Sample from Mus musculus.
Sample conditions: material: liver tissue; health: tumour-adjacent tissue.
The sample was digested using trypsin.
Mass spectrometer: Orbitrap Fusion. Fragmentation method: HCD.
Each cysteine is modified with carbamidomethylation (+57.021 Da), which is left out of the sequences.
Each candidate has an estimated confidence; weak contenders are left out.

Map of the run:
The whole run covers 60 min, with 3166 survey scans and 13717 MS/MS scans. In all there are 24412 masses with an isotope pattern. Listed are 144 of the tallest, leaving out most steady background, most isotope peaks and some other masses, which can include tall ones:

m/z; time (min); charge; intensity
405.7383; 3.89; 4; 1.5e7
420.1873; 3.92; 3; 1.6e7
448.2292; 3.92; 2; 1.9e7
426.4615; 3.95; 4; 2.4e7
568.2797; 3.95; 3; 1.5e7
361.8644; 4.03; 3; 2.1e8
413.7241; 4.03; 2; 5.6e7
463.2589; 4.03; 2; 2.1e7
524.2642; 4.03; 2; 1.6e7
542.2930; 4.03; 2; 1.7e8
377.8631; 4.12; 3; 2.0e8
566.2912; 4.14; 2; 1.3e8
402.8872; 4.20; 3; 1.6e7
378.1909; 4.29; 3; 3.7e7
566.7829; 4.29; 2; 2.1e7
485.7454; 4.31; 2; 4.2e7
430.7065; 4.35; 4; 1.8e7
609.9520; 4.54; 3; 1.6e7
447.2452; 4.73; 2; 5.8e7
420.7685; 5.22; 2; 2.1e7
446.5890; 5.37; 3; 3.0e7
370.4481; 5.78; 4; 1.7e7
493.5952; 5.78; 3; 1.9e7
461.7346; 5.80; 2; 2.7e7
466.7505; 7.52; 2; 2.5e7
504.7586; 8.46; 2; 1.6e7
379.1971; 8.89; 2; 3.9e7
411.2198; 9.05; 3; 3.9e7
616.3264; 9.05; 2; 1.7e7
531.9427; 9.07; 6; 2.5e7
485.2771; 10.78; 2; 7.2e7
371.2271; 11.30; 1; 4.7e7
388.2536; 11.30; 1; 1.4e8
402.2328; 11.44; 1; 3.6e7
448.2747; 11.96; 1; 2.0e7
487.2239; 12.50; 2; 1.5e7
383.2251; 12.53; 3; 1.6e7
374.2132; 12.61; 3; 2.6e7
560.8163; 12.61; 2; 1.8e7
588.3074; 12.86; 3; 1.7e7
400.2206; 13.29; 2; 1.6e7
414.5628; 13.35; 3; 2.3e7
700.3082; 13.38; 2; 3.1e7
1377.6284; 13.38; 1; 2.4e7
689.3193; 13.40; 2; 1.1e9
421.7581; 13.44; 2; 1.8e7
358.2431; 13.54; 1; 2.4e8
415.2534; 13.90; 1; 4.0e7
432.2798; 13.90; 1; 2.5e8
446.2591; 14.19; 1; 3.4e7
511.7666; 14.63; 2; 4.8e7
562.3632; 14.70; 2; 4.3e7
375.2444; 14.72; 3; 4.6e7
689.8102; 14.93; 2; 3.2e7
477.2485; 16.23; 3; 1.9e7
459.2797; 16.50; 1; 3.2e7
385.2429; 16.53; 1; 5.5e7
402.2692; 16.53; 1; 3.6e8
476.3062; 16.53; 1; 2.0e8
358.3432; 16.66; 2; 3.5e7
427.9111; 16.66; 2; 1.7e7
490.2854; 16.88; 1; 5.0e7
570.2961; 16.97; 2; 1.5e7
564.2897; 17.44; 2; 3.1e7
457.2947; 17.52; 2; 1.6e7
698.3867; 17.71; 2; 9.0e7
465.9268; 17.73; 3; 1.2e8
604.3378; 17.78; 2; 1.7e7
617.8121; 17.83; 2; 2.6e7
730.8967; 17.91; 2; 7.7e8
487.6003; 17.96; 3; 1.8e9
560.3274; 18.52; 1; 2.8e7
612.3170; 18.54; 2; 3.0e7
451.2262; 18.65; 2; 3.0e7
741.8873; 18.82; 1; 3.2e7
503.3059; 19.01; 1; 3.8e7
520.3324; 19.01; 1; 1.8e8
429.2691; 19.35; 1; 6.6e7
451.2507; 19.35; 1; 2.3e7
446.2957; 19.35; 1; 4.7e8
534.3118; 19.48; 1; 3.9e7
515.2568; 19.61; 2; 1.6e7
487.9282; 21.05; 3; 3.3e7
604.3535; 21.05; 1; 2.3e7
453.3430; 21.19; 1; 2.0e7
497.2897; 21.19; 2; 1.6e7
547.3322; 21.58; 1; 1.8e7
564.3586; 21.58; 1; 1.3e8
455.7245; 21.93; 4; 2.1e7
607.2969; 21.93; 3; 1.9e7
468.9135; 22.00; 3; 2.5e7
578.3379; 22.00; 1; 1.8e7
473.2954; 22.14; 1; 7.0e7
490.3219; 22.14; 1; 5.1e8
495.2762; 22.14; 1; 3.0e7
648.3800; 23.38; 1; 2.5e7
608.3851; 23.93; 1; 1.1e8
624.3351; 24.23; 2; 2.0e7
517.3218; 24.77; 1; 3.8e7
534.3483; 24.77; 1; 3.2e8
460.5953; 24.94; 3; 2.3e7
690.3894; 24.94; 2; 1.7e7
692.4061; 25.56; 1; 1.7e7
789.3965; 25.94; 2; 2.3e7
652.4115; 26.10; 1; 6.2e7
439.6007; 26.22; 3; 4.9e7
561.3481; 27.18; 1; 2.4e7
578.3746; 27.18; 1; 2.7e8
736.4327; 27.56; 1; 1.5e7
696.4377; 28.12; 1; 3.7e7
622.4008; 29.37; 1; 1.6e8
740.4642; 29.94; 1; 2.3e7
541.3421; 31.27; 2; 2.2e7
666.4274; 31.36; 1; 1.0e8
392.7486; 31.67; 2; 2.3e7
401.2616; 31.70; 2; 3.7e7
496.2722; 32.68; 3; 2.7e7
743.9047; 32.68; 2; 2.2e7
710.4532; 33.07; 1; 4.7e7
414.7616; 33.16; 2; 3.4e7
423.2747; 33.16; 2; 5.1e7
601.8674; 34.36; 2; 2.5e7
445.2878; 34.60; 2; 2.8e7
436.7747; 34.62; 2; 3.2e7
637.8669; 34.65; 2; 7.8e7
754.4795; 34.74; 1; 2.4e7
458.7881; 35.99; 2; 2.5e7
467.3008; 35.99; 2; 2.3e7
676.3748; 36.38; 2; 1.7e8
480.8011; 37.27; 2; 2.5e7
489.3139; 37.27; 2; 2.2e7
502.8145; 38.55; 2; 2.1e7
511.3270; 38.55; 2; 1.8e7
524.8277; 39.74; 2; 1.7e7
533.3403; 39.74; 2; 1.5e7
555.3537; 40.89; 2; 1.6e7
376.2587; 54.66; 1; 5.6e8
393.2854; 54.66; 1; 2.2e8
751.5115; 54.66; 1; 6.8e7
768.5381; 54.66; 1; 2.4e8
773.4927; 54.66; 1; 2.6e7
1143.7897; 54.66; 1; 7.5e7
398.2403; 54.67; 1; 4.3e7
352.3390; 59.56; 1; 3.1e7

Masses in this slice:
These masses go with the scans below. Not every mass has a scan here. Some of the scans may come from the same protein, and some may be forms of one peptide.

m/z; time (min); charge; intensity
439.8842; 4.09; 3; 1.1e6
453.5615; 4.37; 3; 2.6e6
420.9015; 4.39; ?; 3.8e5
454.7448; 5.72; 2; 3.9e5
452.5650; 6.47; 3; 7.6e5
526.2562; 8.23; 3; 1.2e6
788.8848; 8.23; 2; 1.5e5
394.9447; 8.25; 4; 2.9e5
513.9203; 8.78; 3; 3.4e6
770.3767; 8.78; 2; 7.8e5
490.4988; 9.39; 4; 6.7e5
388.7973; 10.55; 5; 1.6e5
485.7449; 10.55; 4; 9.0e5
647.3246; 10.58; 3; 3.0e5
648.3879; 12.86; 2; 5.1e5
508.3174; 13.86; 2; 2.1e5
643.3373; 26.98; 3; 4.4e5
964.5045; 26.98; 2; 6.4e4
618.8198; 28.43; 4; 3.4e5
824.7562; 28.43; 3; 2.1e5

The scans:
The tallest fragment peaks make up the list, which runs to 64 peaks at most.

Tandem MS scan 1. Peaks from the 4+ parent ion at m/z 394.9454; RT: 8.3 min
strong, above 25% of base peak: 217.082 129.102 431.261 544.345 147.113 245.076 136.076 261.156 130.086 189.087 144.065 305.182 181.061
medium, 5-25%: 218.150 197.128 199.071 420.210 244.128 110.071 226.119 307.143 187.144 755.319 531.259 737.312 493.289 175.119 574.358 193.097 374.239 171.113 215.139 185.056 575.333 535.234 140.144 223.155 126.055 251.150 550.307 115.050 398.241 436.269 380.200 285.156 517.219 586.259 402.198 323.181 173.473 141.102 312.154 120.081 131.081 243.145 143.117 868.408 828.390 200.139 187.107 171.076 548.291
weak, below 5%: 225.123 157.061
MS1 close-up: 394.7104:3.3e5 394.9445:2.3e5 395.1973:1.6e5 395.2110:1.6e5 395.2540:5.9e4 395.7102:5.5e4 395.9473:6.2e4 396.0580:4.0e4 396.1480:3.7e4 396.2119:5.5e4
Matched peaks:
mz,ion
147.11,y1 +K
218.15,y2 +A
305.18,y3 +S
420.21,y4 +D
535.23,y5 +D
755.32,y7 +GY
868.41,y8 +I
217.08,b2 +DT
129.10,y1-H2O
130.09,y1-NH3
200.14,y2-H2O
402.20,y4-H2O
737.31,y7-H2O
199.07,b2-H2O
312.15,b3-H2O
189.09,a2
493.29,int. IK[GG]H
550.31,int. K[GG]HIG
110.07,immonium H
136.08,immonium Y
Candidate sequences:
1. DTIK[GG]HIGYDDSAK (near certain)

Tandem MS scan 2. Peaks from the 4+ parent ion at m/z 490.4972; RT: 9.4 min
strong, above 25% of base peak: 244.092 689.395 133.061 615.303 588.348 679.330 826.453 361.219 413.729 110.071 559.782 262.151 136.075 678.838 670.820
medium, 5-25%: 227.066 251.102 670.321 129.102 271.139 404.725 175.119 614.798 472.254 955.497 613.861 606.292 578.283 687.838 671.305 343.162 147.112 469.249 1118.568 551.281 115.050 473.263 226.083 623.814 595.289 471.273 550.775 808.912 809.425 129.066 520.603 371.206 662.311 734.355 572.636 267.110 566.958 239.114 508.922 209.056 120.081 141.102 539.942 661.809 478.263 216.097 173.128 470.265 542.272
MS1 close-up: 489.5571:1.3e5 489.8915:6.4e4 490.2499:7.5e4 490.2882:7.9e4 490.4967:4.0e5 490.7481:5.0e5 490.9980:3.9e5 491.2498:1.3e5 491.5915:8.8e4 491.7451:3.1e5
Matched peaks:
mz,ion
175.12,y1 +R
262.15,y2 +S
361.22,y3 +V
588.35,y5 +VQ
689.40,y6 +T
826.45,y7 +H
413.73,y7++
955.50,y8 +E
1118.57,y9 +Y
559.78,y9++
623.81,y10++ +Q
687.84,y11++ +Q
808.91,y12++ +K[GG]
572.64,y13+++ +V
244.09,b2 +DQ
343.16,b3 +V
471.27,y4-H2O
472.25,y4-NH3
809.43,y7-NH3
404.73,y7-H2O++
469.25,y8-H2O++
550.78,y9-H2O++
615.30,y10-NH3++
678.84,y11-H2O++
679.33,y11-NH3++
226.08,b2-H2O
227.07,b2-NH3
216.10,a2
239.11,int. HT
267.11,int. EH
371.21,int. K[GG]Q
110.07,immonium H
136.08,immonium Y
551.28,y9-H2O++ iso1
Candidate sequences:
1. DQVK[GG]QQYEHTVQVSR (near certain)

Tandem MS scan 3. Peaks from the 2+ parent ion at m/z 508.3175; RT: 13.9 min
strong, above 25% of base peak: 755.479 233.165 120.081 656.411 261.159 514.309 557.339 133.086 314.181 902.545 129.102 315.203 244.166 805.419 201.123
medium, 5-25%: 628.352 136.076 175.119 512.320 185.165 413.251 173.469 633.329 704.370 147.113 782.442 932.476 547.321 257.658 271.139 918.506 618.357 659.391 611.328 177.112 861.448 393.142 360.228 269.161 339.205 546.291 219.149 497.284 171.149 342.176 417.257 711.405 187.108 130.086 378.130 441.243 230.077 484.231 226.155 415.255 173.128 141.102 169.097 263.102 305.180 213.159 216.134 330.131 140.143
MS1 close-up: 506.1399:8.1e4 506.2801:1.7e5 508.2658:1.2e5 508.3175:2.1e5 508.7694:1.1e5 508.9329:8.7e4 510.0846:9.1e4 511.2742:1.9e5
Matched peaks:
mz,ion
147.11,y1 +K
244.17,y2 +P
315.20,y3 +A
557.34,y4 +K[GG]
656.41,y5 +V
755.48,y6 +V
902.55,y7 +F
261.16,b2 +LF
360.23,b3 +V
129.10,y1-H2O
130.09,y1-NH3
226.16,y2-H2O
233.17,a2
141.10,int. AP-CO
169.10,int. AP
314.18,int. K[GG]A
413.25,int. VK[GG]A
512.32,int. VVK[GG]A
120.08,immonium F
Candidate sequences:
1. LFVVK[GG]APK (near certain)

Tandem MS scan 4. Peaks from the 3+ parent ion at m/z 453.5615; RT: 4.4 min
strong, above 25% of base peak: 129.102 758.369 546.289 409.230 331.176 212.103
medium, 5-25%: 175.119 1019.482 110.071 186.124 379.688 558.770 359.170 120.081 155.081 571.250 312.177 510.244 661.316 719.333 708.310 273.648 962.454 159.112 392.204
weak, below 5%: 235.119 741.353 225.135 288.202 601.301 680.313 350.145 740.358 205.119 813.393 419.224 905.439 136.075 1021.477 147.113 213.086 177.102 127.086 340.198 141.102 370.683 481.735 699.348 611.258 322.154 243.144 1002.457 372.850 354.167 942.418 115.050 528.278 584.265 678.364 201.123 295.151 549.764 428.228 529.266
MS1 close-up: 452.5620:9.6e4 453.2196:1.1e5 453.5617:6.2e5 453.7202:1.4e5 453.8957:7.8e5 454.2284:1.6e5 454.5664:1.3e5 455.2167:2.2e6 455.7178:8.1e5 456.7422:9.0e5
Matched peaks:
mz,ion
175.12,y1 +R
312.18,y2 +H
409.23,y3 +P
205.12,y3++
546.29,y4 +H
273.65,y4++
661.32,y5 +D
758.37,y6 +P
379.69,y6++
905.44,y7 +F
962.45,y8 +G
481.74,y8++
1019.48,y9 +G
510.24,y9++
558.77,y10++ +P
372.85,y10+++
115.05,b2 +GG
243.14,b3 +K
340.20,b4 +P
813.39,b9
295.15,y2-NH3
392.20,y3-NH3
528.28,y4-H2O
529.27,y4-NH3
322.15,y5-H2O++
740.36,y6-H2O
370.68,y6-H2O++
1002.46,y9-NH3
549.76,y10-H2O++
225.14,b3-H2O
584.27,b12-NH3++
127.09,int. PG-CO
155.08,int. PG
186.12,int. GK
212.10,int. PGG
213.09,int. PD
235.12,int. HP
350.15,int. PDH
359.17,int. PGGF
571.25,int. PGGFPD
110.07,immonium H
120.08,immonium F
Candidate sequences:
1. GGKPGGFPDHPHR (near certain)

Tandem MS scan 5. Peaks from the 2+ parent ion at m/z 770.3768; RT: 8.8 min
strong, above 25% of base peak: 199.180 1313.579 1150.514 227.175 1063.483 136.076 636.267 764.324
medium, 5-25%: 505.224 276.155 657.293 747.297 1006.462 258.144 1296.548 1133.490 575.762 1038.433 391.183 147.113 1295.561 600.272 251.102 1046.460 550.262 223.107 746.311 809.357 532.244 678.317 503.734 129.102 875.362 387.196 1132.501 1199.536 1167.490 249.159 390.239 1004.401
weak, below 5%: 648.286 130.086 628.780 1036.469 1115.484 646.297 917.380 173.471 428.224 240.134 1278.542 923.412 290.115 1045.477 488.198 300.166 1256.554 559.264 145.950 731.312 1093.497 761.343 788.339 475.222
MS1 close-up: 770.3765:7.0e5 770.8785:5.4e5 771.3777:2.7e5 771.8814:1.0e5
Matched peaks:
mz,ion
147.11,y1 +K
276.16,y2 +E
391.18,y3 +D
505.22,y4 +N
636.27,y5 +M
764.32,y6 +Q
1006.46,y7 +K[GG]
503.73,y7++
1063.48,y8 +G
532.24,y8++
1150.51,y9 +S
575.76,y9++
1313.58,y10 +Y
657.29,y10++
227.18,b2 +LI
390.24,b3 +Y
129.10,y1-H2O
130.09,y1-NH3
258.14,y2-H2O
488.20,y4-NH3
746.31,y6-H2O
747.30,y6-NH3
1045.48,y8-H2O
1046.46,y8-NH3
1132.50,y9-H2O
1133.49,y9-NH3
1295.56,y10-H2O
1296.55,y10-NH3
648.29,y10-H2O++
199.18,a2
223.11,int. YS-CO
251.10,int. YS
300.17,int. GK[GG]
387.20,int. SGK[GG]
428.22,int. GK[GG]Q
550.26,int. YSGK[GG]
559.26,int. GK[GG]QM
136.08,immonium Y
Candidate sequences:
1. LIYSGK[GG]QMNDEK (near certain)

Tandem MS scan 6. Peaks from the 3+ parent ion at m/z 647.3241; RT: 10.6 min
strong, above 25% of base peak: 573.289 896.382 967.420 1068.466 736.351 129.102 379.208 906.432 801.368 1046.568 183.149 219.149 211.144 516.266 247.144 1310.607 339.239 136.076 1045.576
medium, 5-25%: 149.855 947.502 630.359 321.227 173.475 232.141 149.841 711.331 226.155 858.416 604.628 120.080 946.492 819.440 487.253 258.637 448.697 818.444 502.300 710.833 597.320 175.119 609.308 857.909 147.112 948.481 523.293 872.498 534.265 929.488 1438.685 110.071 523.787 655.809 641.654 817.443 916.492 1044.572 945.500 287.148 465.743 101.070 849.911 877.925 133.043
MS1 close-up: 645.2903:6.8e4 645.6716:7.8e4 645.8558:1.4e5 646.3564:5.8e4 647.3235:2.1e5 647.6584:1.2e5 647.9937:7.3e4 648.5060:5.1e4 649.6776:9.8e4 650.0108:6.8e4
Matched peaks:
mz,ion
175.12,y1 +R
232.14,y2 +G
379.21,y3 +F
516.27,y4 +H
258.64,y4++
573.29,y5 +G
287.15,y5++
736.35,y6 +Y
896.38,y7 +C
448.70,y7++
967.42,y8 +A
1068.47,y9 +T
1310.61,y10 +K[GG]
655.81,y10++
801.37,y12++ +YQ
857.91,y13++ +I
906.43,y14++ +P
604.63,y14+++
226.16,b2 +KP
339.24,b3 +I
502.30,b4 +Y
630.36,b5 +Q
872.50,b6 +K[GG]
710.83,y11-H2O++
321.23,b3-H2O
641.65,prec-NH3+++
183.15,int. PI-CO
211.14,int. PI
534.27,int. YQK[GG]
101.07,immonium Q
110.07,immonium H
120.08,immonium F
133.04,immonium C(cam)
136.08,immonium Y
711.33,y11-H2O++ iso1
858.42,y13++ iso1
Candidate sequences:
1. KPIYQK[GG]TACYGHFGR (near certain)

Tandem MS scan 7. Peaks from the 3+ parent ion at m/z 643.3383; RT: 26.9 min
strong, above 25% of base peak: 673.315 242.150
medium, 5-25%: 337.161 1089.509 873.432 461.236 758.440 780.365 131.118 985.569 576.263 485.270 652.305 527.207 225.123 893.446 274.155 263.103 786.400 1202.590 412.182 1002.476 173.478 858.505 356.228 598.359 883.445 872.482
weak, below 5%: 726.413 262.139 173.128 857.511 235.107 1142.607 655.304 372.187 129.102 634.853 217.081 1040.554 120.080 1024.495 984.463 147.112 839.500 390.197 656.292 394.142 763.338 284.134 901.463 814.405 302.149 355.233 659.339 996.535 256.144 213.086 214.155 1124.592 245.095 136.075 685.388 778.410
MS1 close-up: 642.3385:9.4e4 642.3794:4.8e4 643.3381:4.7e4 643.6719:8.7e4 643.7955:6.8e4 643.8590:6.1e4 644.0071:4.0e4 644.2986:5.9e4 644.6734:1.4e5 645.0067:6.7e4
Matched peaks:
mz,ion
147.11,y1 +K
262.14,y2 +D
390.20,y3 +Q
461.24,y4 +A
576.26,y5 +D
673.32,y6 +P
337.16,y6++
786.40,y7 +L
873.43,y8 +S
1002.48,y9 +E
1089.51,y10 +S
1202.59,y11 +L
242.15,b2 +LQ
355.23,b3 +L
726.41,b5 +EK[GG]
839.50,b6 +L
1142.61,b9 +SES
129.10,y1-H2O
372.19,y3-H2O
655.30,y6-H2O
656.29,y6-NH3
984.46,y9-H2O
225.12,b2-NH3
1124.59,b9-H2O
214.16,a2
213.09,int. PD
217.08,int. SE
356.23,int. K[GG]L
412.18,int. PDAQ
485.27,int. LEK[GG]
527.21,int. PDAQD
598.36,int. LEK[GG]L
Candidate sequences:
1. LQLEK[GG]LSESLPDAQDK (near certain)

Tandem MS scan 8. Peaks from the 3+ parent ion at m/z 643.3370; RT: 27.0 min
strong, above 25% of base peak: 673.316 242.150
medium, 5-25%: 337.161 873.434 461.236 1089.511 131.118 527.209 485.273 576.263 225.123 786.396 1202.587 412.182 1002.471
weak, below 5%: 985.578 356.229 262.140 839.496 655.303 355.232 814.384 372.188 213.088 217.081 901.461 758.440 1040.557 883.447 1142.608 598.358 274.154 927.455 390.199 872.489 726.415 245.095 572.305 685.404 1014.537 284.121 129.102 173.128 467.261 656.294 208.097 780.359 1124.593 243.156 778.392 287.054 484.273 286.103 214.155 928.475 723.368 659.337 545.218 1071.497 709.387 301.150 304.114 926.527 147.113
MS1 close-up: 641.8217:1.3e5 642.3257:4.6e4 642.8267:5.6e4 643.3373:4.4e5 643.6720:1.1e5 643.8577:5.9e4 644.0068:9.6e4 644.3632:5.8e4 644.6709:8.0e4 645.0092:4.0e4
The same precursor as scan 7 and at about the same time. Shared peaks include that scan's y5, y6, y6++, y7, y8, y9, y10 and y11.
Matched peaks:
mz,ion
147.11,y1 +K
262.14,y2 +D
390.20,y3 +Q
461.24,y4 +A
576.26,y5 +D
673.32,y6 +P
337.16,y6++
786.40,y7 +L
873.43,y8 +S
1002.47,y9 +E
1089.51,y10 +S
1202.59,y11 +L
242.15,b2 +LQ
355.23,b3 +L
484.27,b4 +E
726.42,b5 +K[GG]
839.50,b6 +L
926.53,b7 +S
1142.61,b9 +ES
129.10,y1-H2O
372.19,y3-H2O
655.30,y6-H2O
656.29,y6-NH3
1071.50,y10-H2O
778.39,y13-H2O++
225.12,b2-NH3
709.39,b5-NH3
1124.59,b9-H2O
214.16,a2
213.09,int. PD
217.08,int. SE
286.10,int. SES-H2O
304.11,int. SES
356.23,int. K[GG]L
412.18,int. PDAQ
467.26,int. LEK[GG]-H2O
485.27,int. LEK[GG]
527.21,int. PDAQD
572.31,int. EK[GG]LS
598.36,int. LEK[GG]L
Candidate sequences:
1. LQLEK[GG]LSESLPDAQDK (near certain)

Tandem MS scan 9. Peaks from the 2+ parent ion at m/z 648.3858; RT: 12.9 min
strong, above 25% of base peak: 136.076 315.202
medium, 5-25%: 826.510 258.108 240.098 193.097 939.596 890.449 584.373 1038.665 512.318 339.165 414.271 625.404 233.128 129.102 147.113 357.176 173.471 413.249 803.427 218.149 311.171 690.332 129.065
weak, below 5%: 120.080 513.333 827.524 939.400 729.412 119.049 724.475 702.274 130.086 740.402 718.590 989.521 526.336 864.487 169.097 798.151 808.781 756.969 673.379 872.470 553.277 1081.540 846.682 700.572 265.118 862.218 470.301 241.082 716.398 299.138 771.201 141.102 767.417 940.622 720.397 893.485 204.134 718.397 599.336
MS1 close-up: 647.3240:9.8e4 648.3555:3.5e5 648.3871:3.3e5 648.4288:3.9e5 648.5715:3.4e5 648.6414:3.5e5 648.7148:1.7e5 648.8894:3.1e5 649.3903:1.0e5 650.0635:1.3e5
Matched peaks:
mz,ion
147.11,y1 +K
218.15,y2 +A
315.20,y3 +P
414.27,y4 +V
513.33,y5 +V
584.37,y6 +A
826.51,y7 +K[GG]
939.60,y8 +I
470.30,y8++
1038.67,y9 +V
258.11,b2 +EQ
357.18,b3 +V
129.10,y1-H2O
130.09,y1-NH3
240.10,b2-H2O
241.08,b2-NH3
339.17,b3-H2O
864.49,b7-H2O
413.25,int. K[GG]AV
512.32,int. K[GG]AVV
526.34,int. VIK[GG]A
Candidate sequences:
1. EQVIK[GG]AVVPAK (near certain)

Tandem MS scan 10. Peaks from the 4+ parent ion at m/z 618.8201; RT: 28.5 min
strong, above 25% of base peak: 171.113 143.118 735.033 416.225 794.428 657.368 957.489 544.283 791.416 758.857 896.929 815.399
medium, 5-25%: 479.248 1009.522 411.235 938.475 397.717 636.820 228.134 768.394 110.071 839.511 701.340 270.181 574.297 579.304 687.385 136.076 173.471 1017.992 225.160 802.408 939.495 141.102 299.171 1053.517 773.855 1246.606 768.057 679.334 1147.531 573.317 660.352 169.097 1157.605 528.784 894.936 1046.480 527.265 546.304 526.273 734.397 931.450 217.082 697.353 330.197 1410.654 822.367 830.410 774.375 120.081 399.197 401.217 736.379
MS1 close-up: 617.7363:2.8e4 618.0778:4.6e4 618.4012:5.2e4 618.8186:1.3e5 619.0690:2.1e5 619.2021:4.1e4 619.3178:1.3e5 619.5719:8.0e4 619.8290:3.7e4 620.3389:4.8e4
Matched peaks:
mz,ion
416.23,y4
544.28,y5 +Q
657.37,y6 +L
794.43,y7 +H
397.72,y7++
957.49,y8 +Y
479.25,y8++
528.78,y9++ +V
1157.61,y10 +T
579.30,y10++
636.82,y11++ +D
701.34,y12++ +E
758.86,y13++ +D
815.40,y14++ +L
896.93,y15++ +Y
1017.99,y16++ +K[GG]
1053.52,y17++ +A
735.03,y18+++ +P
768.06,y19+++ +V
171.11,b2 +AV
270.18,b3 +V
399.20,y4-NH3
526.27,y5-H2O
143.12,a2
141.10,int. PA-CO
169.10,int. PA
217.08,int. DT
411.24,int. PAK[GG]
574.30,int. PAK[GG]Y
687.39,int. PAK[GG]YL
802.41,int. PAK[GG]YLD
110.07,immonium H
136.08,immonium Y
768.39,y19+++ iso1
Candidate sequences:
1. AVVPAK[GG]YLDEDTVYHLQPSGR (near certain)

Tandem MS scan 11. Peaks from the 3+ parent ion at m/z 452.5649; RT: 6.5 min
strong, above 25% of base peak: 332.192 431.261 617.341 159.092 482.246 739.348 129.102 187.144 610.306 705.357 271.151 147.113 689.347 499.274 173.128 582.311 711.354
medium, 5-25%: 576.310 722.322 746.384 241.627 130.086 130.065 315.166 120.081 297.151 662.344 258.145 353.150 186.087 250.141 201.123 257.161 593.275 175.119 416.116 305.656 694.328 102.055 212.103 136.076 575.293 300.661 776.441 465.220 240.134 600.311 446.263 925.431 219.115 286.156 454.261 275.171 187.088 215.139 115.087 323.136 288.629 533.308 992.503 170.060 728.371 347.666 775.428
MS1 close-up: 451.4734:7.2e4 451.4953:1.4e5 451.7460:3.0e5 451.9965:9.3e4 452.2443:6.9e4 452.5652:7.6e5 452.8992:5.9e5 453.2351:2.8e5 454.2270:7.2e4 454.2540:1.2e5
Matched peaks:
mz,ion
147.11,y1 +K
275.17,y2 +Q
332.19,y3 +G
431.26,y4 +V
617.34,y5 +W
746.38,y6 +E
271.15,b3 +GGR
482.25,b5 +PN
241.63,b5++
610.31,b6 +Q
305.66,b6++
739.35,b7 +E
925.43,b8 +W
129.10,y1-H2O
130.09,y1-NH3
257.16,y2-H2O
258.15,y2-NH3
315.17,y3-NH3
600.31,y5-NH3
300.66,y5-NH3++
728.37,y6-H2O
465.22,b5-NH3
593.28,b6-NH3
722.32,b7-NH3
582.31,a6
711.35,a7
186.09,int. GQ
212.10,int. PN
286.16,int. WV
102.06,immonium E
159.09,immonium W
Candidate sequences:
1. GGRPNQEWVGQK (near certain)

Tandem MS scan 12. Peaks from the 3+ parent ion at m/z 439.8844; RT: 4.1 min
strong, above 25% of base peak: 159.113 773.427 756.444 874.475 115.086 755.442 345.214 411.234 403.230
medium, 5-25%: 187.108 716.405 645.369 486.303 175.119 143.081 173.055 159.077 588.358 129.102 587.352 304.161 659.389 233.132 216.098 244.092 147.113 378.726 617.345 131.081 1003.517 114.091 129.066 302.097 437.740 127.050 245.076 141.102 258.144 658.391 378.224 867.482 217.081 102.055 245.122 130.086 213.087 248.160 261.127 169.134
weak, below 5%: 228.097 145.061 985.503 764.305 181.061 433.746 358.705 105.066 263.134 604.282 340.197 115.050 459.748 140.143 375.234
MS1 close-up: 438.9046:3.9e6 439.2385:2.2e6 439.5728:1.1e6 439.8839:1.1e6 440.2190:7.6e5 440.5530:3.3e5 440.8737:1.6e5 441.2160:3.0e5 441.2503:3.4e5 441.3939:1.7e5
Matched peaks:
mz,ion
175.12,y1 +R
304.16,y2 +E
403.23,y3 +V
645.37,y4 +K[GG]
716.41,y5 +A
358.71,y5++
773.43,y6 +G
874.48,y7 +T
437.74,y7++
1003.52,y8 +E
143.08,b2 +AA
985.50,y8-H2O
115.09,a2
244.09,int. AGD
302.10,int. GDE
102.06,immonium E
Candidate sequences:
1. AAGDETGAK[GG]VER (near certain)

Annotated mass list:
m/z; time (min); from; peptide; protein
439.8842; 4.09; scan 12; AAGDETGAK[GG]VER; Rps3a
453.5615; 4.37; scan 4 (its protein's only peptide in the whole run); GGKPGGFPDHPHR; Pir (rests on one peptide)
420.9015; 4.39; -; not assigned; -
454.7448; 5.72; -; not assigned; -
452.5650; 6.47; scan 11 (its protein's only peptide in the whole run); GGRPNQEWVGQK; Atpsckmt (rests on one peptide)
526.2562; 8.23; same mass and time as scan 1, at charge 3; DTIK[GG]HIGYDDSAK; Mat1a
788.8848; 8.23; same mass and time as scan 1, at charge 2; DTIK[GG]HIGYDDSAK; Mat1a
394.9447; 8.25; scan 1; DTIK[GG]HIGYDDSAK; Mat1a
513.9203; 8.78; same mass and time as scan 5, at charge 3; LIYSGK[GG]QMNDEK; Nedd8
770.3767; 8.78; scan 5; LIYSGK[GG]QMNDEK; Nedd8
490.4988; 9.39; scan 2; DQVK[GG]QQYEHTVQVSR; Sec14l2
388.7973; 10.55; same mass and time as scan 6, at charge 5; KPIYQK[GG]TACYGHFGR; Mat1a
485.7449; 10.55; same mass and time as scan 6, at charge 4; KPIYQK[GG]TACYGHFGR; Mat1a
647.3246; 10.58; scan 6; KPIYQK[GG]TACYGHFGR; Mat1a
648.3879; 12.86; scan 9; EQVIK[GG]AVVPAK; Mat1a
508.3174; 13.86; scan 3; LFVVK[GG]APK; Sec14l2
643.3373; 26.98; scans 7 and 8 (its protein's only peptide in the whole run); LQLEK[GG]LSESLPDAQDK; Mertk (rests on one peptide)
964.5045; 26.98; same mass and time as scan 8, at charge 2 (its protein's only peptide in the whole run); LQLEK[GG]LSESLPDAQDK; Mertk (rests on one peptide)
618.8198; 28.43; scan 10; AVVPAK[GG]YLDEDTVYHLQPSGR; Mat1a
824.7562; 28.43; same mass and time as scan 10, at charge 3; AVVPAK[GG]YLDEDTVYHLQPSGR; Mat1a

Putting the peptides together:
- Scans 1, 6, 9 and 10: 4 peptides of S-adenosylmethionine synthase isoform type-1 (Mat1a, Q91X83). These scans cover residues 86-98, 225-250 and 369-383 of its 396 residues.
- Scans 2 and 3: 2 peptides of SEC14-like protein 2 (Sec14l2, Q99J08). These scans cover residues 189-196 and 272-286 of its 403 residues.